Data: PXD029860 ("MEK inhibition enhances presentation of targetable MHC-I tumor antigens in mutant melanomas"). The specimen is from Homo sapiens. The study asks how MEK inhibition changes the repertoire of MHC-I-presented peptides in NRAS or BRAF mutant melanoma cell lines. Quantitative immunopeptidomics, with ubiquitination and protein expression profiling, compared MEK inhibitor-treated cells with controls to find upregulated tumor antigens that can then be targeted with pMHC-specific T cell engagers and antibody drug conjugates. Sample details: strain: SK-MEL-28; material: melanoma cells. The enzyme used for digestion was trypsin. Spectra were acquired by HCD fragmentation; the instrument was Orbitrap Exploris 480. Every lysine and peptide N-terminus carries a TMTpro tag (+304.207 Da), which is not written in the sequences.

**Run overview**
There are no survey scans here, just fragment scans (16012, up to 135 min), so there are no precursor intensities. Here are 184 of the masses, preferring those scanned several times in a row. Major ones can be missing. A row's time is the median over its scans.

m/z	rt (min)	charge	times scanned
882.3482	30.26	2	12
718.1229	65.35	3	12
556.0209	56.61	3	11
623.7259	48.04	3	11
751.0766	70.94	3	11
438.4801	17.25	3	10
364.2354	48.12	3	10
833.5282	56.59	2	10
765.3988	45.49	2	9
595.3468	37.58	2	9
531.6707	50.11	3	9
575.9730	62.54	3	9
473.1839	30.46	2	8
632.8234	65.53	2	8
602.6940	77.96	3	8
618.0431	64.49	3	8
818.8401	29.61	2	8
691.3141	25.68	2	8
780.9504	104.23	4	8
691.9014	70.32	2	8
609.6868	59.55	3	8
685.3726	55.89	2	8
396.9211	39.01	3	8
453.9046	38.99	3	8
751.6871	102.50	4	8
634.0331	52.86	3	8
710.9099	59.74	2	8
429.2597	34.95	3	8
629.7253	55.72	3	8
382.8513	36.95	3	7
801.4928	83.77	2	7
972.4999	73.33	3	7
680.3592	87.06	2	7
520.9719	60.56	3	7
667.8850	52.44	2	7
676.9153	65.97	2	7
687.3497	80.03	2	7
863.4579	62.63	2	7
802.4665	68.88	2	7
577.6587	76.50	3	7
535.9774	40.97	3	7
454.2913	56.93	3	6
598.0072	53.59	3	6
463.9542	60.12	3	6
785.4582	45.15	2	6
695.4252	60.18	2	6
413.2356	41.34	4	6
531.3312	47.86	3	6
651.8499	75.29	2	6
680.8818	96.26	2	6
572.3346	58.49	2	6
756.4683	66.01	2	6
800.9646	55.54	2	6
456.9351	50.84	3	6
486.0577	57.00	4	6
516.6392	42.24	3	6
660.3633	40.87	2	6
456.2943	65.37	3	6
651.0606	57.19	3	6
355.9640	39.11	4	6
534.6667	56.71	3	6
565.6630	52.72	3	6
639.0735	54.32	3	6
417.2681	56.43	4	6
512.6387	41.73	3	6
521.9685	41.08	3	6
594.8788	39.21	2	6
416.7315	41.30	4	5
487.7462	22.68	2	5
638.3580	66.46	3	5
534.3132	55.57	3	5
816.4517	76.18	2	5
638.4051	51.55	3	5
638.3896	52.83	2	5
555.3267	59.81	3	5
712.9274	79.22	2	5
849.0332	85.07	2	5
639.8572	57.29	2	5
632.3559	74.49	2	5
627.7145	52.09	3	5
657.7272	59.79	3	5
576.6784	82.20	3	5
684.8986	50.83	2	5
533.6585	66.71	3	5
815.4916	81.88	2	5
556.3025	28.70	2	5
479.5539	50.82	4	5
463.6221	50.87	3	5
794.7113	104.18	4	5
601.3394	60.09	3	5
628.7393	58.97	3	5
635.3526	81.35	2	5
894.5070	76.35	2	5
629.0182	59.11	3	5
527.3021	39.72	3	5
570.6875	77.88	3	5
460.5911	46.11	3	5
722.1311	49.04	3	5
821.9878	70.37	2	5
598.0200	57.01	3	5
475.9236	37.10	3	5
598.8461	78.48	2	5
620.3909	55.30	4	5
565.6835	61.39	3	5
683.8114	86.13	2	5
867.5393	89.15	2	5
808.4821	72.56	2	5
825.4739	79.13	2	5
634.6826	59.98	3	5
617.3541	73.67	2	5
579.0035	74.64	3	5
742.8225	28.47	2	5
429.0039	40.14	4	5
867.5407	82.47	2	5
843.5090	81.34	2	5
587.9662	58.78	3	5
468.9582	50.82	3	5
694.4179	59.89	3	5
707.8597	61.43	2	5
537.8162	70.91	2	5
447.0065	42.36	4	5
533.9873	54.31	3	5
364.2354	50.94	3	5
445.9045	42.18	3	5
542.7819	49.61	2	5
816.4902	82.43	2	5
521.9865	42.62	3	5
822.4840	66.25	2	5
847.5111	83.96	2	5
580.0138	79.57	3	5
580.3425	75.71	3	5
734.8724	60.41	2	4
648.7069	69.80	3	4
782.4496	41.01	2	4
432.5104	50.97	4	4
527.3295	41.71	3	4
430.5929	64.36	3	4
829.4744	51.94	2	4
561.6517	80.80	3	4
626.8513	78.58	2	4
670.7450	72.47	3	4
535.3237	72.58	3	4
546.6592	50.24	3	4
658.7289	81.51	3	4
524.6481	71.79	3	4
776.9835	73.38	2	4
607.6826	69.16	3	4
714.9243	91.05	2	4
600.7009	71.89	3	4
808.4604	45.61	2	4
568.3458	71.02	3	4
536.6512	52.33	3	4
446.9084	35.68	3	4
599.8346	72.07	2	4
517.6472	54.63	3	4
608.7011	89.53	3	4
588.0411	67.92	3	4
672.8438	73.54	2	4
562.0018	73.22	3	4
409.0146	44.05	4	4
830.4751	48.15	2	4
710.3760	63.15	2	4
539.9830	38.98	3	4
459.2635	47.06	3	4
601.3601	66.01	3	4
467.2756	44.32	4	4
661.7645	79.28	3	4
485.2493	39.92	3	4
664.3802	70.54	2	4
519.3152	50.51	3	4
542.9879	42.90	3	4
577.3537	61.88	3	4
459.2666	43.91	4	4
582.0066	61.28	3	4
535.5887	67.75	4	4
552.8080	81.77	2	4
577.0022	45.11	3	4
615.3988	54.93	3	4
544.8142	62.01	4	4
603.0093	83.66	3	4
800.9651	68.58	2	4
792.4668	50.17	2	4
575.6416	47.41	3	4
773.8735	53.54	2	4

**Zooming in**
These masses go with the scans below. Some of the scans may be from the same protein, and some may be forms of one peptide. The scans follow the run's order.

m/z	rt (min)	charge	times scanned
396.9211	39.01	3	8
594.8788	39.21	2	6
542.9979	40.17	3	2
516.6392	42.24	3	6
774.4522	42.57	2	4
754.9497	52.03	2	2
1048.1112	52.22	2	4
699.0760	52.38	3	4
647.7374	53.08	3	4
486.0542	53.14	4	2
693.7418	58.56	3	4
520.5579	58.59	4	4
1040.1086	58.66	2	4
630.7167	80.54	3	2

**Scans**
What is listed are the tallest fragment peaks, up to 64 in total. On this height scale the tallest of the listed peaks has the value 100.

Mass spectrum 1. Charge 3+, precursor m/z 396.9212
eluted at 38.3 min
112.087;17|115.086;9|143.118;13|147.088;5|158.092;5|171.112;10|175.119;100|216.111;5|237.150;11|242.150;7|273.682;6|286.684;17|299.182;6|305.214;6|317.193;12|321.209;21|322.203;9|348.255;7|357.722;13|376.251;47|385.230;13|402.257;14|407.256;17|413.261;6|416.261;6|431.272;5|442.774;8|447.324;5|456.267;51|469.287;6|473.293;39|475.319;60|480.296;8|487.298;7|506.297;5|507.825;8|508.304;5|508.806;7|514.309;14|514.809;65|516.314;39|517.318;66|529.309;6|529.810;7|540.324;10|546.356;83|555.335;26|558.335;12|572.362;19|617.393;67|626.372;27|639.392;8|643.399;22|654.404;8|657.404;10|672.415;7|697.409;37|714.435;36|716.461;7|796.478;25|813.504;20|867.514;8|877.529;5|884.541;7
Fragment matches: 175.119 is y1; 402.257 is y3; 473.293 is y4; 237.150 is y4²⁺; 572.362 is y5; 286.684 is y5²⁺; 643.399 is y6; 322.203 is y6²⁺; 714.435 is y7; 357.722 is y7²⁺; 813.504 is y8; 407.256 is y8²⁺; 376.251 is b1; 475.319 is b2; 546.356 is b3; 617.393 is b4; 716.461 is b5; 507.825 is b8²⁺; 158.092 is y1-NH3; 385.230 is y3-NH3; 456.267 is y4-NH3; 555.335 is y5-NH3; 626.372 is y6-NH3; 697.409 is y7-NH3; 796.478 is y8-NH3; 348.255 is a1; 447.324 is a2; 143.118 is int. VA-CO; 171.112 is int. VA; 242.150 is int. VAA; 299.182 is int. AAR; 112.087 is imm(R-NH3); 305.214 is whole tag
Peptide call: AVAAVAARR - 0.99
Protein: Neutral alpha-glucosidase AB (GANAB, Q14697)

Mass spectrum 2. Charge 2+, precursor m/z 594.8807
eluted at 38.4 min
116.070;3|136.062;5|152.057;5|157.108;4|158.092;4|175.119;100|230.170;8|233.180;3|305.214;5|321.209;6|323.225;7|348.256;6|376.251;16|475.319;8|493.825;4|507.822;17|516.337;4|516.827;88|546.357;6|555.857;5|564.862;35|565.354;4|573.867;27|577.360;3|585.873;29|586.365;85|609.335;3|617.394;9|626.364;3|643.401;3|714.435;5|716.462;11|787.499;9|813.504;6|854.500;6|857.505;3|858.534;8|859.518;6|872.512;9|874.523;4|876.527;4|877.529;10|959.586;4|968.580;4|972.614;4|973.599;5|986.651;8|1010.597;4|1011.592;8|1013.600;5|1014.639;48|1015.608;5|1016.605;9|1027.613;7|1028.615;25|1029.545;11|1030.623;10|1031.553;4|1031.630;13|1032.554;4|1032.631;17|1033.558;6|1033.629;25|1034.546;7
The same neutral mass as scan 1, in a different charge state and at about the same time. Recurring here: scan 1's b3, b4, b5, b8²⁺, y1, y6, y7 and y8.
Fragment matches: 175.119 is y1; 643.401 is y6; 714.435 is y7; 813.504 is y8; 376.251 is b1; 475.319 is b2; 546.357 is b3; 617.394 is b4; 716.462 is b5; 787.499 is b6; 858.534 is b7; 1014.639 is b8; 507.822 is b8²⁺; 157.108 is y1-H2O; 158.092 is y1-NH3; 348.256 is a1; 585.873 is prec-H2O²⁺; 586.365 is prec-NH3²⁺; 305.214 is whole tag
Peptide call: AVAAVAARR - 0.99
Protein: Neutral alpha-glucosidase AB (GANAB, Q14697)

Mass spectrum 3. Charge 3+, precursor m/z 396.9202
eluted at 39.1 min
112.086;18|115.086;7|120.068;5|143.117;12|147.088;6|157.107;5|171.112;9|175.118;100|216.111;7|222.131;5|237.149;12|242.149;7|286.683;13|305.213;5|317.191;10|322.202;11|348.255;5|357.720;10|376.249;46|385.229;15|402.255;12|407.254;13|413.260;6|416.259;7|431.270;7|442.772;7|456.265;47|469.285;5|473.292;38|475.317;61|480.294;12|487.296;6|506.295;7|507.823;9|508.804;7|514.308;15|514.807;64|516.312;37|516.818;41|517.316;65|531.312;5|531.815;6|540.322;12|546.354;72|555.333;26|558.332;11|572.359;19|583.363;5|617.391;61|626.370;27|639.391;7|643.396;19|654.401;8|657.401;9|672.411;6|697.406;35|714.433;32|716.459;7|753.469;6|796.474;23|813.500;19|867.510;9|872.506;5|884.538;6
Same precursor as scan 1. Recurring here: scan 1's y5, y5²⁺, y6, y6²⁺, y7, y7²⁺, y8 and y8²⁺.
Fragment matches: 175.118 is y1; 402.255 is y3; 473.292 is y4; 237.149 is y4²⁺; 572.359 is y5; 286.683 is y5²⁺; 643.396 is y6; 322.202 is y6²⁺; 714.433 is y7; 357.720 is y7²⁺; 813.500 is y8; 407.254 is y8²⁺; 376.249 is b1; 475.317 is b2; 546.354 is b3; 617.391 is b4; 716.459 is b5; 507.823 is b8²⁺; 157.107 is y1-H2O; 385.229 is y3-NH3; 456.265 is y4-NH3; 555.333 is y5-NH3; 626.370 is y6-NH3; 697.406 is y7-NH3; 796.474 is y8-NH3; 348.255 is a1; 143.117 is int. VA-CO; 171.112 is int. VA; 242.149 is int. VAA; 112.086 is imm(R-NH3); 305.213 is whole tag
Peptide call: AVAAVAARR - 0.99
Protein: Neutral alpha-glucosidase AB (GANAB, Q14697)

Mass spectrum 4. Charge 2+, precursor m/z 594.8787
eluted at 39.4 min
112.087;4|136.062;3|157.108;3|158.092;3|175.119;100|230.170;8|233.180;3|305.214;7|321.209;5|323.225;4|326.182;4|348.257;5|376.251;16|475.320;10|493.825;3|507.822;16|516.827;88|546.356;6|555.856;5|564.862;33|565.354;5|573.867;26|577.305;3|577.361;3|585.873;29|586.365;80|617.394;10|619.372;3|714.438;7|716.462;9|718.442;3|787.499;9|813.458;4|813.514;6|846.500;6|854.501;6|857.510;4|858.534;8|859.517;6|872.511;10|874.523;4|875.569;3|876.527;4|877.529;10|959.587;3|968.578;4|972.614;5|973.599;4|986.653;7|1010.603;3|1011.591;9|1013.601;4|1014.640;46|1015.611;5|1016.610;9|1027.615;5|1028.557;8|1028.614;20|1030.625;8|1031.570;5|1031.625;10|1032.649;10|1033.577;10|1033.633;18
The same neutral mass as scan 1, at another charge. Recurring here: scan 1's b1, b2, b3, b4, b5, b8²⁺, y1 and y7.
Fragment matches: 175.119 is y1; 714.438 is y7; 376.251 is b1; 475.320 is b2; 546.356 is b3; 617.394 is b4; 716.462 is b5; 787.499 is b6; 858.534 is b7; 1014.640 is b8; 507.822 is b8²⁺; 157.108 is y1-H2O; 158.092 is y1-NH3; 348.257 is a1; 585.873 is prec-H2O²⁺; 586.365 is prec-NH3²⁺; 112.087 is imm(R-NH3); 305.214 is whole tag
Peptide call: AVAAVAARR - 0.99
Protein: Neutral alpha-glucosidase AB (GANAB, Q14697)

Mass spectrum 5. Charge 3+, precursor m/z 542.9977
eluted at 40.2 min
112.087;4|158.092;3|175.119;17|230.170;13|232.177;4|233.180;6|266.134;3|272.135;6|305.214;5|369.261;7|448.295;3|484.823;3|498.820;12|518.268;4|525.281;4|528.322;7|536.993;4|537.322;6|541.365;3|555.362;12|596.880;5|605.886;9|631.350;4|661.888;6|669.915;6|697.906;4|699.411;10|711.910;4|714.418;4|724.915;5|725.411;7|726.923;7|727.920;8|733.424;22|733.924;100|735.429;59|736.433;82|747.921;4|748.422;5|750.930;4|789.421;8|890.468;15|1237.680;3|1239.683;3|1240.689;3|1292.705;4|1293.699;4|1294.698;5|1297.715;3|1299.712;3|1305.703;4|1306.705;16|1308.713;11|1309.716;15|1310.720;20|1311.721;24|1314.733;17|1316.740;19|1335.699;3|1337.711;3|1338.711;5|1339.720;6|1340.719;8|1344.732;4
Fragment matches: 175.119 is y1; 518.268 is y4; 631.350 is y5; 789.421 is y7; 890.468 is y8; 369.261 is b1²⁺; 448.295 is b3²⁺; 498.820 is b4²⁺; 555.362 is b5²⁺; 605.886 is b6²⁺; 669.915 is b7²⁺; 158.092 is y1-NH3; 272.135 is y2-NH3; 596.880 is b6-H2O²⁺; 536.993 is prec-H2O³⁺; 537.322 is prec-NH3³⁺; 112.087 is imm(R-NH3); 305.214 is whole tag
Peptide call: KTGTLTQNR - 0.99
Protein: Sodium/potassium-transporting ATPase subunit alpha-1 (ATP1A1, P05023) (or a close relative)

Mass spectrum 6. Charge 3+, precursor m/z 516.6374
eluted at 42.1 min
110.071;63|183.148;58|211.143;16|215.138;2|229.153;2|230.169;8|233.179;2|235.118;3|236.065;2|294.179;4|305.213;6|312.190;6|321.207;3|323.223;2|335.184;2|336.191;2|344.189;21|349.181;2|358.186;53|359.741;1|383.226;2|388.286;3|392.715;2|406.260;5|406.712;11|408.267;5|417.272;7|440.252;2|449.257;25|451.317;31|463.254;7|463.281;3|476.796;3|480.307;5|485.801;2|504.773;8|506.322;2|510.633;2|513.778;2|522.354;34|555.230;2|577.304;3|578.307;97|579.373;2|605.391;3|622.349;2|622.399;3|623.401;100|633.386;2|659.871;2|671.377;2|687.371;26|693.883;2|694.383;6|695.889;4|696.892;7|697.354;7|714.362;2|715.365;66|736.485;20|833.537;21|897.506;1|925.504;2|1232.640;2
Fragment matches: 451.317 is y1; 522.354 is y2; 623.401 is y3; 736.485 is y4; 833.537 is y5; 417.272 is y5²⁺; 485.801 is y6²⁺; 406.260 is b1; 463.281 is b2; 578.307 is b3; 715.365 is b4; 358.186 is b4²⁺; 406.712 is b5²⁺; 925.504 is b6; 463.254 is b6²⁺; 513.778 is b7²⁺; 605.391 is y3-H2O; 359.741 is y4-H2O²⁺; 408.267 is y5-H2O²⁺; 476.796 is y6-H2O²⁺; 697.354 is b4-H2O; 349.181 is b4-H2O²⁺; 504.773 is b7-H2O²⁺; 687.371 is a4; 897.506 is a6; 510.633 is prec-H2O³⁺; 183.148 is int. PI-CO; 211.143 is int. PI; 215.138 is int. IT; 235.118 is int. HP; 294.179 is int. PIT-H2O; 312.190 is int. PIT; 383.226 is int. PITA; 110.071 is imm(H); 305.213 is whole tag
Peptide call: TGDHPITAK - 0.99
Protein: Sodium/potassium-transporting ATPase subunit alpha-1 (ATP1A1, P05023) (or a close relative)

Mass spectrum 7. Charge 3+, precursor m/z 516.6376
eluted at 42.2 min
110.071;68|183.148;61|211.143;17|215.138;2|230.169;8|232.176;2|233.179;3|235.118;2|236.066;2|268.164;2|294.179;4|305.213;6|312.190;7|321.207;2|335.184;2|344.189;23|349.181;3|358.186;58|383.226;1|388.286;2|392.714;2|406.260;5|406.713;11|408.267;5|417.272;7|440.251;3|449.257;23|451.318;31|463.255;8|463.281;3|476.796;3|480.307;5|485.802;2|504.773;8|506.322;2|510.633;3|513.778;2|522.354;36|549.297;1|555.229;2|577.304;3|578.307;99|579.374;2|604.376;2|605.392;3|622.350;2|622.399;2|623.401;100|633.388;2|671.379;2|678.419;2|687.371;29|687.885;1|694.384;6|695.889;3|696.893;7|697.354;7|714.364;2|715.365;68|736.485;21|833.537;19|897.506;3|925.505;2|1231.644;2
The same precursor as scan 6 and at about the same time. The peaks in common include that scan's b7²⁺, y1, y2, y3, y4, y5, y5²⁺ and y6²⁺.
Fragment matches: 451.318 is y1; 522.354 is y2; 623.401 is y3; 736.485 is y4; 833.537 is y5; 417.272 is y5²⁺; 485.802 is y6²⁺; 406.260 is b1; 463.281 is b2; 578.307 is b3; 715.365 is b4; 358.186 is b4²⁺; 406.713 is b5²⁺; 925.505 is b6; 463.255 is b6²⁺; 513.778 is b7²⁺; 549.297 is b8²⁺; 605.392 is y3-H2O; 408.267 is y5-H2O²⁺; 476.796 is y6-H2O²⁺; 697.354 is b4-H2O; 349.181 is b4-H2O²⁺; 504.773 is b7-H2O²⁺; 687.371 is a4; 897.506 is a6; 510.633 is prec-H2O³⁺; 183.148 is int. PI-CO; 211.143 is int. PI; 215.138 is int. IT; 235.118 is int. HP; 294.179 is int. PIT-H2O; 312.190 is int. PIT; 383.226 is int. PITA; 110.071 is imm(H); 305.213 is whole tag
Peptide call: TGDHPITAK - 0.99
Protein: Sodium/potassium-transporting ATPase subunit alpha-1 (ATP1A1, P05023) (or a close relative)

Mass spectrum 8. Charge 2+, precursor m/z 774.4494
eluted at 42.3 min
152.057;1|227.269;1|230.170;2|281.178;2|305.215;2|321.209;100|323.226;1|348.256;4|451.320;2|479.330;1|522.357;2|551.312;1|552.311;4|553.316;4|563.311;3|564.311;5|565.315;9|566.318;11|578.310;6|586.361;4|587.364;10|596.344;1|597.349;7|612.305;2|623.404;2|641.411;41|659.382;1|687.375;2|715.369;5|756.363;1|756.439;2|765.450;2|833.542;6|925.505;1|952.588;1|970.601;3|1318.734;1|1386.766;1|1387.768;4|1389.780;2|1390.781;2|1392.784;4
Same neutral mass as scan 6, in a different charge state and at about the same time. Recurring here: that scan's b3, b4, b6, y1, y2, y3 and y5.
Fragment matches: 451.320 is y1; 522.357 is y2; 623.404 is y3; 833.542 is y5; 970.601 is y6; 578.310 is b3; 715.369 is b4; 925.505 is b6; 952.588 is y6-H2O; 563.311 is y8-NH3²⁺; 687.375 is a4; 765.450 is prec-H2O²⁺; 305.215 is whole tag
Peptide call: TGDHPITAK - 0.70
Protein: Sodium/potassium-transporting ATPase subunit alpha-1 (ATP1A1, P05023) (or a close relative), if the peptide is right

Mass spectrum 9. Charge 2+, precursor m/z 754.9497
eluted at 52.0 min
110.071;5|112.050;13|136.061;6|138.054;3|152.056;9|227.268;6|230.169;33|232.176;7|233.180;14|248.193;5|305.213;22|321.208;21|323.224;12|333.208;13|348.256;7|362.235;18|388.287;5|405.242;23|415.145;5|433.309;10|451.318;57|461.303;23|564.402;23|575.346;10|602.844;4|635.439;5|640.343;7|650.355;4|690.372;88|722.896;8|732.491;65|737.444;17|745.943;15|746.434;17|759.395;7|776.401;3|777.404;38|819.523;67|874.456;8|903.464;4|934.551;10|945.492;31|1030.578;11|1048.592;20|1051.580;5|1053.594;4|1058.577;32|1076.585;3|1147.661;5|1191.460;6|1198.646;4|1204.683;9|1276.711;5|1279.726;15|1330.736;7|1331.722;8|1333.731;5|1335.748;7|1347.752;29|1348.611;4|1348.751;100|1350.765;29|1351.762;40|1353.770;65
Fragment matches: 451.318 is y1; 564.402 is y2; 635.439 is y3; 732.491 is y4; 819.523 is y5; 934.551 is y6; 1048.592 is y7; 1147.661 is y8; 362.235 is b1; 461.303 is b2; 575.346 is b3; 690.372 is b4; 777.404 is b5; 874.456 is b6; 945.492 is b7; 1058.577 is b8; 1030.578 is y7-H2O; 759.395 is b5-H2O; 433.309 is a2; 745.943 is prec-H2O²⁺; 746.434 is prec-NH3²⁺; 305.213 is whole tag
Peptide call: GVNDSPALK - 0.99
Protein: Sodium/potassium-transporting ATPase subunit alpha-1 (ATP1A1, P05023) (or a close relative)

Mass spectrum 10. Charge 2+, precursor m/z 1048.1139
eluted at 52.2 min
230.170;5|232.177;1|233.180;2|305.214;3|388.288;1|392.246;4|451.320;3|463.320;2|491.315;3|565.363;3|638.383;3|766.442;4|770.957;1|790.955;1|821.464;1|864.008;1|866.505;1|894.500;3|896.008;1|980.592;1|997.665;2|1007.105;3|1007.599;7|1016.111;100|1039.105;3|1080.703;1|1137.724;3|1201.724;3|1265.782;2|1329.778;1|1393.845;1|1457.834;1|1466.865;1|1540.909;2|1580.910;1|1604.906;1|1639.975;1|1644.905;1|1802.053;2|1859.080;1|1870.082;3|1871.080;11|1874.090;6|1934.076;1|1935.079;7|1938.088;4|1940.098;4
Fragment matches: 451.320 is y1; 565.363 is y2; 997.665 is y3; 1201.724 is y5; 1329.778 is y6; 1457.834 is y7; 1604.906 is y8; 392.246 is b1; 491.315 is b2; 638.383 is b3; 766.442 is b4; 894.500 is b5; 1644.905 is b9; 1080.703 is y4-CH4SO; 1137.724 is y5-CH4SO; 1265.782 is y6-CH4SO; 1393.845 is y7-CH4SO; 1540.909 is y8-CH4SO; 1639.975 is y9-CH4SO; 1466.865 is b8-CH4SO; 1580.910 is b9-CH4SO; 463.320 is a2; 866.505 is a5; 1016.111 is prec-CH4SO²⁺; 1039.105 is prec-H2O²⁺; 305.214 is whole tag
Peptide call: SVFQQGM[Oxidation]KNK - 0.99
Protein: Sodium/potassium-transporting ATPase subunit alpha-1 (ATP1A1, P05023) (or a close relative)

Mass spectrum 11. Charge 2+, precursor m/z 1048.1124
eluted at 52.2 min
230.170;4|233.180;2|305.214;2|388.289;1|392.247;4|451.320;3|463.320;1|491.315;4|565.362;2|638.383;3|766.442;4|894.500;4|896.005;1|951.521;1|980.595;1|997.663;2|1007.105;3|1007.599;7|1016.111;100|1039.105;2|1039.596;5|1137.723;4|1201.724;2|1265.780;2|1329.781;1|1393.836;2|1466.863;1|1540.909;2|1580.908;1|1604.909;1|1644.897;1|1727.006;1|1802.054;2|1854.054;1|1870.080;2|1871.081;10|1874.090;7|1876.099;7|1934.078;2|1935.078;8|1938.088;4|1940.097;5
Same precursor as scan 10 and at about the same time. Recurring here: that scan's b5, b9, y1, y2, y3, y5, y6 and y8.
Fragment matches: 451.320 is y1; 565.362 is y2; 997.663 is y3; 1201.724 is y5; 1329.781 is y6; 1604.909 is y8; 392.247 is b1; 491.315 is b2; 638.383 is b3; 766.442 is b4; 894.500 is b5; 951.521 is b6; 1644.897 is b9; 1137.723 is y5-CH4SO; 1265.780 is y6-CH4SO; 1393.836 is y7-CH4SO; 1540.909 is y8-CH4SO; 1466.863 is b8-CH4SO; 1580.908 is b9-CH4SO; 463.320 is a2; 1016.111 is prec-CH4SO²⁺; 1039.105 is prec-H2O²⁺; 1039.596 is prec-NH3²⁺; 305.214 is whole tag
Peptide call: SVFQQGM[Oxidation]KNK - 0.99
Protein: Sodium/potassium-transporting ATPase subunit alpha-1 (ATP1A1, P05023) (or a close relative)

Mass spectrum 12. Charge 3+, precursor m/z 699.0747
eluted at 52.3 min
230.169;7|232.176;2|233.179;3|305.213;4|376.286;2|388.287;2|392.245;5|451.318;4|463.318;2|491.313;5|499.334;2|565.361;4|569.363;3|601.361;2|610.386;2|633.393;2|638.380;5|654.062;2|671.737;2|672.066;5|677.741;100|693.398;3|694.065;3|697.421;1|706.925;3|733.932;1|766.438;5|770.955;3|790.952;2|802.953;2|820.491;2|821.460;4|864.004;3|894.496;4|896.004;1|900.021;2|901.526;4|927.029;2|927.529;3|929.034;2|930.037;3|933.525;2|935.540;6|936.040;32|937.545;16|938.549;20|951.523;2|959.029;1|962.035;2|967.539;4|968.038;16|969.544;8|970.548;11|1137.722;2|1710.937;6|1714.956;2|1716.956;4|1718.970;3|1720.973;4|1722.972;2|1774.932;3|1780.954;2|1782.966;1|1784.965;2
The same neutral mass as scan 11, in a different charge state and at about the same time. The peaks in common include scan 11's b1, b2, b3, b4, b5, b6, y1 and y2.
Fragment matches: 451.318 is y1; 565.361 is y2; 499.334 is y3²⁺; 601.361 is y5²⁺; 802.953 is y8²⁺; 392.245 is b1; 491.313 is b2; 638.380 is b3; 766.438 is b4; 894.496 is b5; 951.523 is b6; 1137.722 is y5-CH4SO; 569.363 is y5-CH4SO²⁺; 770.955 is y8-CH4SO²⁺; 463.318 is a2; 610.386 is a3; 677.741 is prec-CH4SO³⁺; 693.398 is prec-NH3³⁺; 305.213 is whole tag
Peptide call: SVFQQGM[Oxidation]KNK - 0.90
Protein: Sodium/potassium-transporting ATPase subunit alpha-1 (ATP1A1, P05023) (or a close relative)

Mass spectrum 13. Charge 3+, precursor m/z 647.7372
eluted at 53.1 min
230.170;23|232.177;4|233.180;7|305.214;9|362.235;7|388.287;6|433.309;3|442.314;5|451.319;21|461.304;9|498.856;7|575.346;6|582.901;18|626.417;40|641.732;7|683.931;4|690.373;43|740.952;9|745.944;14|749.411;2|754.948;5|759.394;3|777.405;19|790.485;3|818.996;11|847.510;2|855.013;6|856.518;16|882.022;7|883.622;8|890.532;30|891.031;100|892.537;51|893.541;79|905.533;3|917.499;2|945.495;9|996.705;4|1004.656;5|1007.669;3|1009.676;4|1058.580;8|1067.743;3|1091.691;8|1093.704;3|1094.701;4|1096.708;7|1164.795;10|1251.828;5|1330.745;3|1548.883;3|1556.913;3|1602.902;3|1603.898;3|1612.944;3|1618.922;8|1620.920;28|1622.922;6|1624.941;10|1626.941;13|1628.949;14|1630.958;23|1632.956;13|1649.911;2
Against scan 9, this peptide measures about 432.30 Da heavier. Recurring here: that scan's b1, b2, b3, b4, b5, b7, b8 and y1. Moved by the same mass: that scan's y2 to 996.705 (y3 here), y3 to 1067.743 (y4 here), y4 to 1164.795 (y5 here), y5 to 1251.828 (y6 here).
Fragment matches: 451.319 is y1; 883.622 is y2; 442.314 is y2²⁺; 996.705 is y3; 498.856 is y3²⁺; 1067.743 is y4; 1164.795 is y5; 582.901 is y5²⁺; 1251.828 is y6; 626.417 is y6²⁺; 683.931 is y7²⁺; 740.952 is y8²⁺; 790.485 is y9²⁺; 362.235 is b1; 461.304 is b2; 575.346 is b3; 690.373 is b4; 777.405 is b5; 945.495 is b7; 1058.580 is b8; 745.944 is b9²⁺; 759.394 is b5-H2O; 433.309 is a2; 749.411 is a5; 917.499 is a7; 641.732 is prec-H2O³⁺; 305.214 is whole tag
Peptide call: GVNDSPALKK - 0.99
Protein: Sodium/potassium-transporting ATPase subunit alpha-1 (ATP1A1, P05023) (or a close relative)

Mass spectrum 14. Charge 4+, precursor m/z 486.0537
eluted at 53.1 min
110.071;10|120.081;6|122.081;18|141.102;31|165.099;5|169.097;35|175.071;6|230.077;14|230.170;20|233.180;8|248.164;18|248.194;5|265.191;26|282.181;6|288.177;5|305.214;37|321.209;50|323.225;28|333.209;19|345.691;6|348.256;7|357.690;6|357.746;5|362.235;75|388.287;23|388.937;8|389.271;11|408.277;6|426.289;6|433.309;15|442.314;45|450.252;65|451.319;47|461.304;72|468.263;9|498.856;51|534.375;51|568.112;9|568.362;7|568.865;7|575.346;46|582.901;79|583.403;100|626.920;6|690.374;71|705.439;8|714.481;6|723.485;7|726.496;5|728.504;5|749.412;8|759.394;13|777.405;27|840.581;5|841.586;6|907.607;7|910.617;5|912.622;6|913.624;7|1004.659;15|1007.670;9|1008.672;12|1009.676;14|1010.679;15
Same neutral mass as scan 13, at another charge and at about the same time. Recurring here: scan 13's b2, b3, b4, b5, y1, y2²⁺, y3²⁺ and y5²⁺.
Fragment matches: 451.319 is y1; 442.314 is y2²⁺; 498.856 is y3²⁺; 534.375 is y4²⁺; 582.901 is y5²⁺; 388.937 is y5³⁺; 362.235 is b1; 461.304 is b2; 575.346 is b3; 690.374 is b4; 777.405 is b5; 759.394 is b5-H2O; 433.309 is a2; 749.412 is a5; 141.102 is int. PA-CO; 169.097 is int. PA; 230.077 is int. ND; 282.181 is int. PAL; 714.481 is int. PALK; 305.214 is whole tag; 389.271 is y5³⁺ 13C; 583.403 is y5²⁺ 13C
Peptide call: GVNDSPALKK - 0.99
Protein: Sodium/potassium-transporting ATPase subunit alpha-1 (ATP1A1, P05023) (or a close relative)

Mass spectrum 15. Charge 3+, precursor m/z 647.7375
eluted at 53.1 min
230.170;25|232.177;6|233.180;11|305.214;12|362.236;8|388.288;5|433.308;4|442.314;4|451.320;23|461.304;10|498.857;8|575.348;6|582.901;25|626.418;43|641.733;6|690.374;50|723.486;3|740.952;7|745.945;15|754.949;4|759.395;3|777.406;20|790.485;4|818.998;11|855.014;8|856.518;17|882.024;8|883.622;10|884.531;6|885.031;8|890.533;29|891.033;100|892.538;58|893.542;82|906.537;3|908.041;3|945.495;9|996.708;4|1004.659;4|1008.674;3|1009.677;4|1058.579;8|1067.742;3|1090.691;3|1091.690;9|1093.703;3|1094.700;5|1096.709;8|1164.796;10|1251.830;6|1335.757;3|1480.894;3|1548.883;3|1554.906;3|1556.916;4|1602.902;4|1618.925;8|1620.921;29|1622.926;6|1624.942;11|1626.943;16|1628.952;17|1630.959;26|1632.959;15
Same precursor as scan 13 and at about the same time. The peaks in common include that scan's y3²⁺, y4, y5, y5²⁺, y6, y6²⁺, y8²⁺ and y9²⁺.
Fragment matches: 451.320 is y1; 883.622 is y2; 442.314 is y2²⁺; 996.708 is y3; 498.857 is y3²⁺; 1067.742 is y4; 1164.796 is y5; 582.901 is y5²⁺; 1251.830 is y6; 626.418 is y6²⁺; 1480.894 is y8; 740.952 is y8²⁺; 790.485 is y9²⁺; 362.236 is b1; 461.304 is b2; 575.348 is b3; 690.374 is b4; 777.406 is b5; 945.495 is b7; 1058.579 is b8; 745.945 is b9²⁺; 759.395 is b5-H2O; 433.308 is a2; 641.733 is prec-H2O³⁺; 305.214 is whole tag
Peptide call: GVNDSPALKK - 0.99
Protein: Sodium/potassium-transporting ATPase subunit alpha-1 (ATP1A1, P05023) (or a close relative)

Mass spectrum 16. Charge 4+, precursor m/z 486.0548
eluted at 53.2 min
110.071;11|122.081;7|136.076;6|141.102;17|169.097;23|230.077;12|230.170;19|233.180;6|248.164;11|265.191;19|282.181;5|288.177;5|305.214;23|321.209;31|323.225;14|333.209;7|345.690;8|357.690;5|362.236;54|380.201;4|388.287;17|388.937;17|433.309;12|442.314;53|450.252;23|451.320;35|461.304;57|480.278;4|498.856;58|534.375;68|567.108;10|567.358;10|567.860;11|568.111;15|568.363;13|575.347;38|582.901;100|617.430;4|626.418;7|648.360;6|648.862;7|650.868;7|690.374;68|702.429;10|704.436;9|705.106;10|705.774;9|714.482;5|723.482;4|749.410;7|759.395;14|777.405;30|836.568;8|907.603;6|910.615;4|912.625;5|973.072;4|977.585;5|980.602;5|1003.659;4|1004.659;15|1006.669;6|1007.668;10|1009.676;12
The same neutral mass as scan 13, in a different charge state and at about the same time. Shared peaks include that scan's b3, b4, b5, y1, y2²⁺, y3²⁺, y5²⁺ and y6²⁺.
Fragment matches: 451.320 is y1; 442.314 is y2²⁺; 498.856 is y3²⁺; 534.375 is y4²⁺; 582.901 is y5²⁺; 388.937 is y5³⁺; 626.418 is y6²⁺; 362.236 is b1; 461.304 is b2; 575.347 is b3; 690.374 is b4; 777.405 is b5; 759.395 is b5-H2O; 433.309 is a2; 749.410 is a5; 141.102 is int. PA-CO; 169.097 is int. PA; 230.077 is int. ND; 282.181 is int. PAL; 617.430 is int. ALK; 714.482 is int. PALK; 305.214 is whole tag
Peptide call: GVNDSPALKK - 0.99
Protein: Sodium/potassium-transporting ATPase subunit alpha-1 (ATP1A1, P05023) (or a close relative)

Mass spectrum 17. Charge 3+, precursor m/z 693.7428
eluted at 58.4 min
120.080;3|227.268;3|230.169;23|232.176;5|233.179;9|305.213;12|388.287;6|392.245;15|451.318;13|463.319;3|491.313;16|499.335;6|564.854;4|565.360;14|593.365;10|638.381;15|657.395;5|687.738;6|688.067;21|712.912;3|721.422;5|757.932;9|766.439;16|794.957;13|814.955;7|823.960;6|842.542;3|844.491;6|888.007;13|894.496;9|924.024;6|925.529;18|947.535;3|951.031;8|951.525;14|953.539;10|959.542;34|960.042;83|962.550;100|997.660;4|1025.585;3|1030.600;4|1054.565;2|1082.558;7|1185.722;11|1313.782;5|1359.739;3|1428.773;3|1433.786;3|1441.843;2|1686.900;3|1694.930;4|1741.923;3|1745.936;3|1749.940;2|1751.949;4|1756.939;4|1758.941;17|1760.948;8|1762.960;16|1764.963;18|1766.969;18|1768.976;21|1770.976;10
Against scan 12, this peptide measures about 16.00 Da lighter. Shared peaks include that scan's b2, b3, b4, b5, b6, y1, y2 and y3²⁺. Moved by the same mass, divided by the ion's charge: scan 12's y5²⁺ to 593.365, y8²⁺ to 794.957.
Fragment matches: 451.318 is y1; 565.360 is y2; 997.660 is y3; 499.335 is y3²⁺; 564.854 is y4²⁺; 1185.722 is y5; 593.365 is y5²⁺; 1313.782 is y6; 657.395 is y6²⁺; 1441.843 is y7; 721.422 is y7²⁺; 794.957 is y8²⁺; 844.491 is y9²⁺; 392.245 is b1; 491.313 is b2; 638.381 is b3; 766.439 is b4; 894.496 is b5; 951.525 is b6; 1082.558 is b7; 757.932 is b8²⁺; 814.955 is b9²⁺; 712.912 is y7-NH3²⁺; 463.319 is a2; 1054.565 is a7; 687.738 is prec-H2O³⁺; 688.067 is prec-NH3³⁺; 120.080 is imm(F); 305.213 is whole tag
Peptide call: SVFQQGMKNK - 0.99
Protein: Sodium/potassium-transporting ATPase subunit alpha-1 (ATP1A1, P05023) (or a close relative)

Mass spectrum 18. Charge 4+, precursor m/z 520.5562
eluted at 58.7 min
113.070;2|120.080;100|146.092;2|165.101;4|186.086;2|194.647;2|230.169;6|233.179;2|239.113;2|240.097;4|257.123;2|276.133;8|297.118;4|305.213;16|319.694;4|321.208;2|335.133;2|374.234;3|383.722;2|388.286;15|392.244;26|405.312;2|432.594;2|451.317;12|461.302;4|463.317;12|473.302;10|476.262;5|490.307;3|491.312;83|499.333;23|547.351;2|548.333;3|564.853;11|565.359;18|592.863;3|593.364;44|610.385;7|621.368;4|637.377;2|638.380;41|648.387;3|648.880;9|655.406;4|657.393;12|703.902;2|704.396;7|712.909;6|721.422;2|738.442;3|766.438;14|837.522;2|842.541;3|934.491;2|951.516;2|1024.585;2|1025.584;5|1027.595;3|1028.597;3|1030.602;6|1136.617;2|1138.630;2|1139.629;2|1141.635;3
The same neutral mass as scan 17, at another charge and at about the same time. Recurring here: that scan's b6, y1, y2, y3²⁺, y4²⁺, y5²⁺, y6²⁺ and y7²⁺.
Fragment matches: 451.317 is y1; 565.359 is y2; 499.333 is y3²⁺; 564.853 is y4²⁺; 593.364 is y5²⁺; 657.393 is y6²⁺; 721.422 is y7²⁺; 392.244 is b1; 491.312 is b2; 638.380 is b3; 766.438 is b4; 951.516 is b6; 547.351 is y2-H2O; 548.333 is y2-NH3; 648.880 is y6-NH3²⁺; 712.909 is y7-NH3²⁺; 473.302 is b2-H2O; 934.491 is b6-NH3; 463.317 is a2; 610.385 is a3; 738.442 is a4; 186.086 is int. QG; 257.123 is int. QQ; 276.133 is int. FQ; 621.368 is int. GMK; 120.080 is imm(F); 305.213 is whole tag
Peptide call: SVFQQGMKNK - 0.90
Protein: Sodium/potassium-transporting ATPase subunit alpha-1 (ATP1A1, P05023) (or a close relative)

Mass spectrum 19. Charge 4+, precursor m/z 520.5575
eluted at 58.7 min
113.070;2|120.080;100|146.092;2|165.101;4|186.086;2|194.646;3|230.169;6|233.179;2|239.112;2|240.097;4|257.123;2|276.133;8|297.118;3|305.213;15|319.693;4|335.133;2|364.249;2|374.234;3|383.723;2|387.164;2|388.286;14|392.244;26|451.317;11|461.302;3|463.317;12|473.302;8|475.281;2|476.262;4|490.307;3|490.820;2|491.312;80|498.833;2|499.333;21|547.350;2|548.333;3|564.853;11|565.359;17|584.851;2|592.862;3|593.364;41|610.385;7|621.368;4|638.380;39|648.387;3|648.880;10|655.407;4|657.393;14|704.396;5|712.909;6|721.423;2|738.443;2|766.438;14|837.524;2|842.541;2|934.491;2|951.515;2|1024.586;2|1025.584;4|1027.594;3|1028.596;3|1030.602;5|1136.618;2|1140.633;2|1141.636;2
Same precursor as scan 18 and at about the same time. Recurring here: that scan's b6, y1, y2, y3²⁺, y4²⁺, y5²⁺, y6²⁺ and y7²⁺.
Fragment matches: 451.317 is y1; 565.359 is y2; 499.333 is y3²⁺; 564.853 is y4²⁺; 593.364 is y5²⁺; 657.393 is y6²⁺; 721.423 is y7²⁺; 392.244 is b1; 491.312 is b2; 638.380 is b3; 766.438 is b4; 951.515 is b6; 547.350 is y2-H2O; 548.333 is y2-NH3; 490.820 is y3-NH3²⁺; 584.851 is y5-NH3²⁺; 648.880 is y6-NH3²⁺; 712.909 is y7-NH3²⁺; 473.302 is b2-H2O; 934.491 is b6-NH3; 364.249 is a1; 463.317 is a2; 610.385 is a3; 738.443 is a4; 186.086 is int. QG; 257.123 is int. QQ; 276.133 is int. FQ; 621.368 is int. GMK; 120.080 is imm(F); 305.213 is whole tag
Peptide call: SVFQQGMKNK - 0.99
Protein: Sodium/potassium-transporting ATPase subunit alpha-1 (ATP1A1, P05023) (or a close relative)

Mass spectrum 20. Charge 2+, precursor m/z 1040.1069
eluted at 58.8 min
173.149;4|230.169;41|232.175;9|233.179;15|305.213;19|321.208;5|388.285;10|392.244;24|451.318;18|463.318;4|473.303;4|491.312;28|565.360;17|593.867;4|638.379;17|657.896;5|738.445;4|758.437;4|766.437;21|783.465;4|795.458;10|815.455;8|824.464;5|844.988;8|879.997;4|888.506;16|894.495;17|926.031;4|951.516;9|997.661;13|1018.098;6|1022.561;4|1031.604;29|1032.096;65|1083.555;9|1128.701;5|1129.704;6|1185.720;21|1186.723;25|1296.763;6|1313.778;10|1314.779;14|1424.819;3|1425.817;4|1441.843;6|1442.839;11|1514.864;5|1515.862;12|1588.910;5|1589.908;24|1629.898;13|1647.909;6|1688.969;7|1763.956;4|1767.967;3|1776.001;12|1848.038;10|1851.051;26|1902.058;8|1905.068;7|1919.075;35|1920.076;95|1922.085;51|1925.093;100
Same neutral mass as scan 19, at another charge and at about the same time. The peaks in common include that scan's b1, b2, b3, b4, b6, y1 and y2.
Fragment matches: 451.318 is y1; 565.360 is y2; 997.661 is y3; 1128.701 is y4; 1185.720 is y5; 1313.778 is y6; 1441.843 is y7; 1588.910 is y8; 392.244 is b1; 491.312 is b2; 638.379 is b3; 766.437 is b4; 894.495 is b5; 951.516 is b6; 1514.864 is b8; 1296.763 is y6-NH3; 1424.819 is y7-NH3; 473.303 is b2-H2O; 463.318 is a2; 738.445 is a4; 1031.604 is prec-NH3²⁺; 305.213 is whole tag; 1032.096 is prec-NH3²⁺ 13C; 1129.704 is y4 13C; 1186.723 is y5 13C; 1314.779 is y6 13C; 1425.817 is y7-NH3 13C
Peptide call: SVFQQGMKNK - 0.99
Protein: Sodium/potassium-transporting ATPase subunit alpha-1 (ATP1A1, P05023) (or a close relative)

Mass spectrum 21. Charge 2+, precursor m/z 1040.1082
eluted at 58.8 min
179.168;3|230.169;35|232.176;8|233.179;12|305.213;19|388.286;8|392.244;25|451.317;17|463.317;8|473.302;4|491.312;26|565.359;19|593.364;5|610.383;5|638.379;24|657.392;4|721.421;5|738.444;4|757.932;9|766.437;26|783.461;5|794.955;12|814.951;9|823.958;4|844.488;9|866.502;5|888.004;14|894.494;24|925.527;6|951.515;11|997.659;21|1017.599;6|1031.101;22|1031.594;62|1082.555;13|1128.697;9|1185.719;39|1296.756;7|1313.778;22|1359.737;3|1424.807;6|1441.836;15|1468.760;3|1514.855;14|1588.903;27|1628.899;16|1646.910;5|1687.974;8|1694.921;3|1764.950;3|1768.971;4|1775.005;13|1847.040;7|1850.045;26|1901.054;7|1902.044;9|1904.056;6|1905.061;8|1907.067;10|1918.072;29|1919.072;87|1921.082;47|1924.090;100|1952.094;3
Same neutral mass as scan 19, in a different charge state and at about the same time. The peaks in common include scan 19's b3, b4, b6, y1, y2, y5²⁺, y6²⁺ and y7²⁺.
Fragment matches: 451.317 is y1; 565.359 is y2; 997.659 is y3; 1128.697 is y4; 1185.719 is y5; 593.364 is y5²⁺; 1313.778 is y6; 657.392 is y6²⁺; 1441.836 is y7; 721.421 is y7²⁺; 1588.903 is y8; 794.955 is y8²⁺; 1687.974 is y9; 844.488 is y9²⁺; 392.244 is b1; 491.312 is b2; 638.379 is b3; 766.437 is b4; 894.494 is b5; 951.515 is b6; 1082.555 is b7; 1514.855 is b8; 757.932 is b8²⁺; 1628.899 is b9; 814.951 is b9²⁺; 1296.756 is y6-NH3; 1424.807 is y7-NH3; 473.302 is b2-H2O; 463.317 is a2; 610.383 is a3; 738.444 is a4; 866.502 is a5; 1031.101 is prec-H2O²⁺; 1031.594 is prec-NH3²⁺; 305.213 is whole tag
Peptide call: SVFQQGMKNK - 0.99
Protein: Sodium/potassium-transporting ATPase subunit alpha-1 (ATP1A1, P05023) (or a close relative)

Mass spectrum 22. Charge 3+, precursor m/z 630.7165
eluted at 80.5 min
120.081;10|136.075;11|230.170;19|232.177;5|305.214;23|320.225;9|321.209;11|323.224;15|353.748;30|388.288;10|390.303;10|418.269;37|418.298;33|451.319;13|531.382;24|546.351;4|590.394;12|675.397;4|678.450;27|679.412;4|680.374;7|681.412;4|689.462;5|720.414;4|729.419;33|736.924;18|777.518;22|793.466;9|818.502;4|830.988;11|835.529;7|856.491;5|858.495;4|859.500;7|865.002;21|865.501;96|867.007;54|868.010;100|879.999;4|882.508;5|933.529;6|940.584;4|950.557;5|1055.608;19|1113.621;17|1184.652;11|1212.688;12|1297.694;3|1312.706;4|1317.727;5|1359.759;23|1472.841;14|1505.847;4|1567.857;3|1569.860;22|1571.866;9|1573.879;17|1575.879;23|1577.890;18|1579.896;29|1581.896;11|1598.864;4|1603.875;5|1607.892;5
Fragment matches: 451.319 is y1; 353.748 is y3²⁺; 835.529 is y4; 418.269 is y4²⁺; 950.557 is y5; 1113.621 is y6; 1212.688 is y7; 1359.759 is y8; 1472.841 is y9; 736.924 is y9²⁺; 418.298 is b1; 531.382 is b2; 678.450 is b3; 777.518 is b4; 940.584 is b5; 1055.608 is b6; 1184.652 is b7; 720.414 is b9²⁺; 590.394 is y2-NH3; 689.462 is y3-NH3; 818.502 is y4-NH3; 933.529 is y5-NH3; 390.303 is a1; 120.081 is imm(F); 136.075 is imm(Y); 305.214 is whole tag
Peptide call: LIFVYDEVRK - 0.99
Protein: Sodium/potassium-transporting ATPase subunit alpha-1 (ATP1A1, P05023)

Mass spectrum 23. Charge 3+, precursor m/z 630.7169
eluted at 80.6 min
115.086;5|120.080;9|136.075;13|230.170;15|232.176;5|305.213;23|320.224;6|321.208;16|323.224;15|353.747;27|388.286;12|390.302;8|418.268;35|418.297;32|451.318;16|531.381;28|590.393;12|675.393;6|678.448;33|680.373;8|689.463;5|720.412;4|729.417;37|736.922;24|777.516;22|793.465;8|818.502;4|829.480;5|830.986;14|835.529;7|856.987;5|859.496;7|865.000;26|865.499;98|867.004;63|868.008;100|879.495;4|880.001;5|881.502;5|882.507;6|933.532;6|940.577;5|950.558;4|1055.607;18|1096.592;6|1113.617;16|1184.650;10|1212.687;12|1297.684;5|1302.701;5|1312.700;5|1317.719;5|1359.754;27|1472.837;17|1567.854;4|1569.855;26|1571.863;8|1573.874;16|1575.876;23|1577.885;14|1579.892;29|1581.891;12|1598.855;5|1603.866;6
Same precursor as scan 22 and at about the same time. Recurring here: that scan's y4, y4²⁺, y5, y6, y7, y8, y9 and y9²⁺.
Fragment matches: 451.318 is y1; 353.747 is y3²⁺; 835.529 is y4; 418.268 is y4²⁺; 950.558 is y5; 1113.617 is y6; 1212.687 is y7; 1359.754 is y8; 1472.837 is y9; 736.922 is y9²⁺; 418.297 is b1; 531.381 is b2; 678.448 is b3; 777.516 is b4; 940.577 is b5; 1055.607 is b6; 1184.650 is b7; 720.412 is b9²⁺; 590.393 is y2-NH3; 689.463 is y3-NH3; 818.502 is y4-NH3; 933.532 is y5-NH3; 1096.592 is y6-NH3; 390.302 is a1; 120.080 is imm(F); 136.075 is imm(Y); 305.213 is whole tag
Peptide call: LIFVYDEVRK - 0.99
Protein: Sodium/potassium-transporting ATPase subunit alpha-1 (ATP1A1, P05023)

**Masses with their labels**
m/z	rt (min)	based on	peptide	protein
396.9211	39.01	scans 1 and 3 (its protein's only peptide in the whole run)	AVAAVAARR	GANAB (rests on one peptide)
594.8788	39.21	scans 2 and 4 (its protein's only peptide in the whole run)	AVAAVAARR	GANAB (rests on one peptide)
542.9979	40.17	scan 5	KTGTLTQNR	ATP1A1 (or a close relative)
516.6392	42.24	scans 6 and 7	TGDHPITAK	ATP1A1 (or a close relative)
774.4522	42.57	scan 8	TGDHPITAK (uncertain)	ATP1A1 (or a close relative), if the peptide is right
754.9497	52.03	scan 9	GVNDSPALK	ATP1A1 (or a close relative)
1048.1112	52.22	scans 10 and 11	SVFQQGM[Oxidation]KNK	ATP1A1 (or a close relative)
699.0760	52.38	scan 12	SVFQQGM[Oxidation]KNK	ATP1A1 (or a close relative)
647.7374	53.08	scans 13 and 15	GVNDSPALKK	ATP1A1 (or a close relative)
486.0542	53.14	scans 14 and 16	GVNDSPALKK	ATP1A1 (or a close relative)
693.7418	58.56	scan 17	SVFQQGMKNK	ATP1A1 (or a close relative)
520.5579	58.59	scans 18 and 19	SVFQQGMKNK	ATP1A1 (or a close relative)
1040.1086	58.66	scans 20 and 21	SVFQQGMKNK	ATP1A1 (or a close relative)
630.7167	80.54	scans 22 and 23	LIFVYDEVRK	ATP1A1

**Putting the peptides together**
- Scans 5, 6, 7, 9, 10, 11, 12, 13, 14, 15, 16, 17, 18, 19, 20, 21, 22 and 23: 6 peptides of Sodium/potassium-transporting ATPase subunit alpha-1 (ATP1A1, P05023). These scans cover residues 377-385, 617-625, 718-727, 943-952 and 997-1006 of its 1023 residues. 5 of the peptides could also come from a close relative. Scan 8 may belong here too.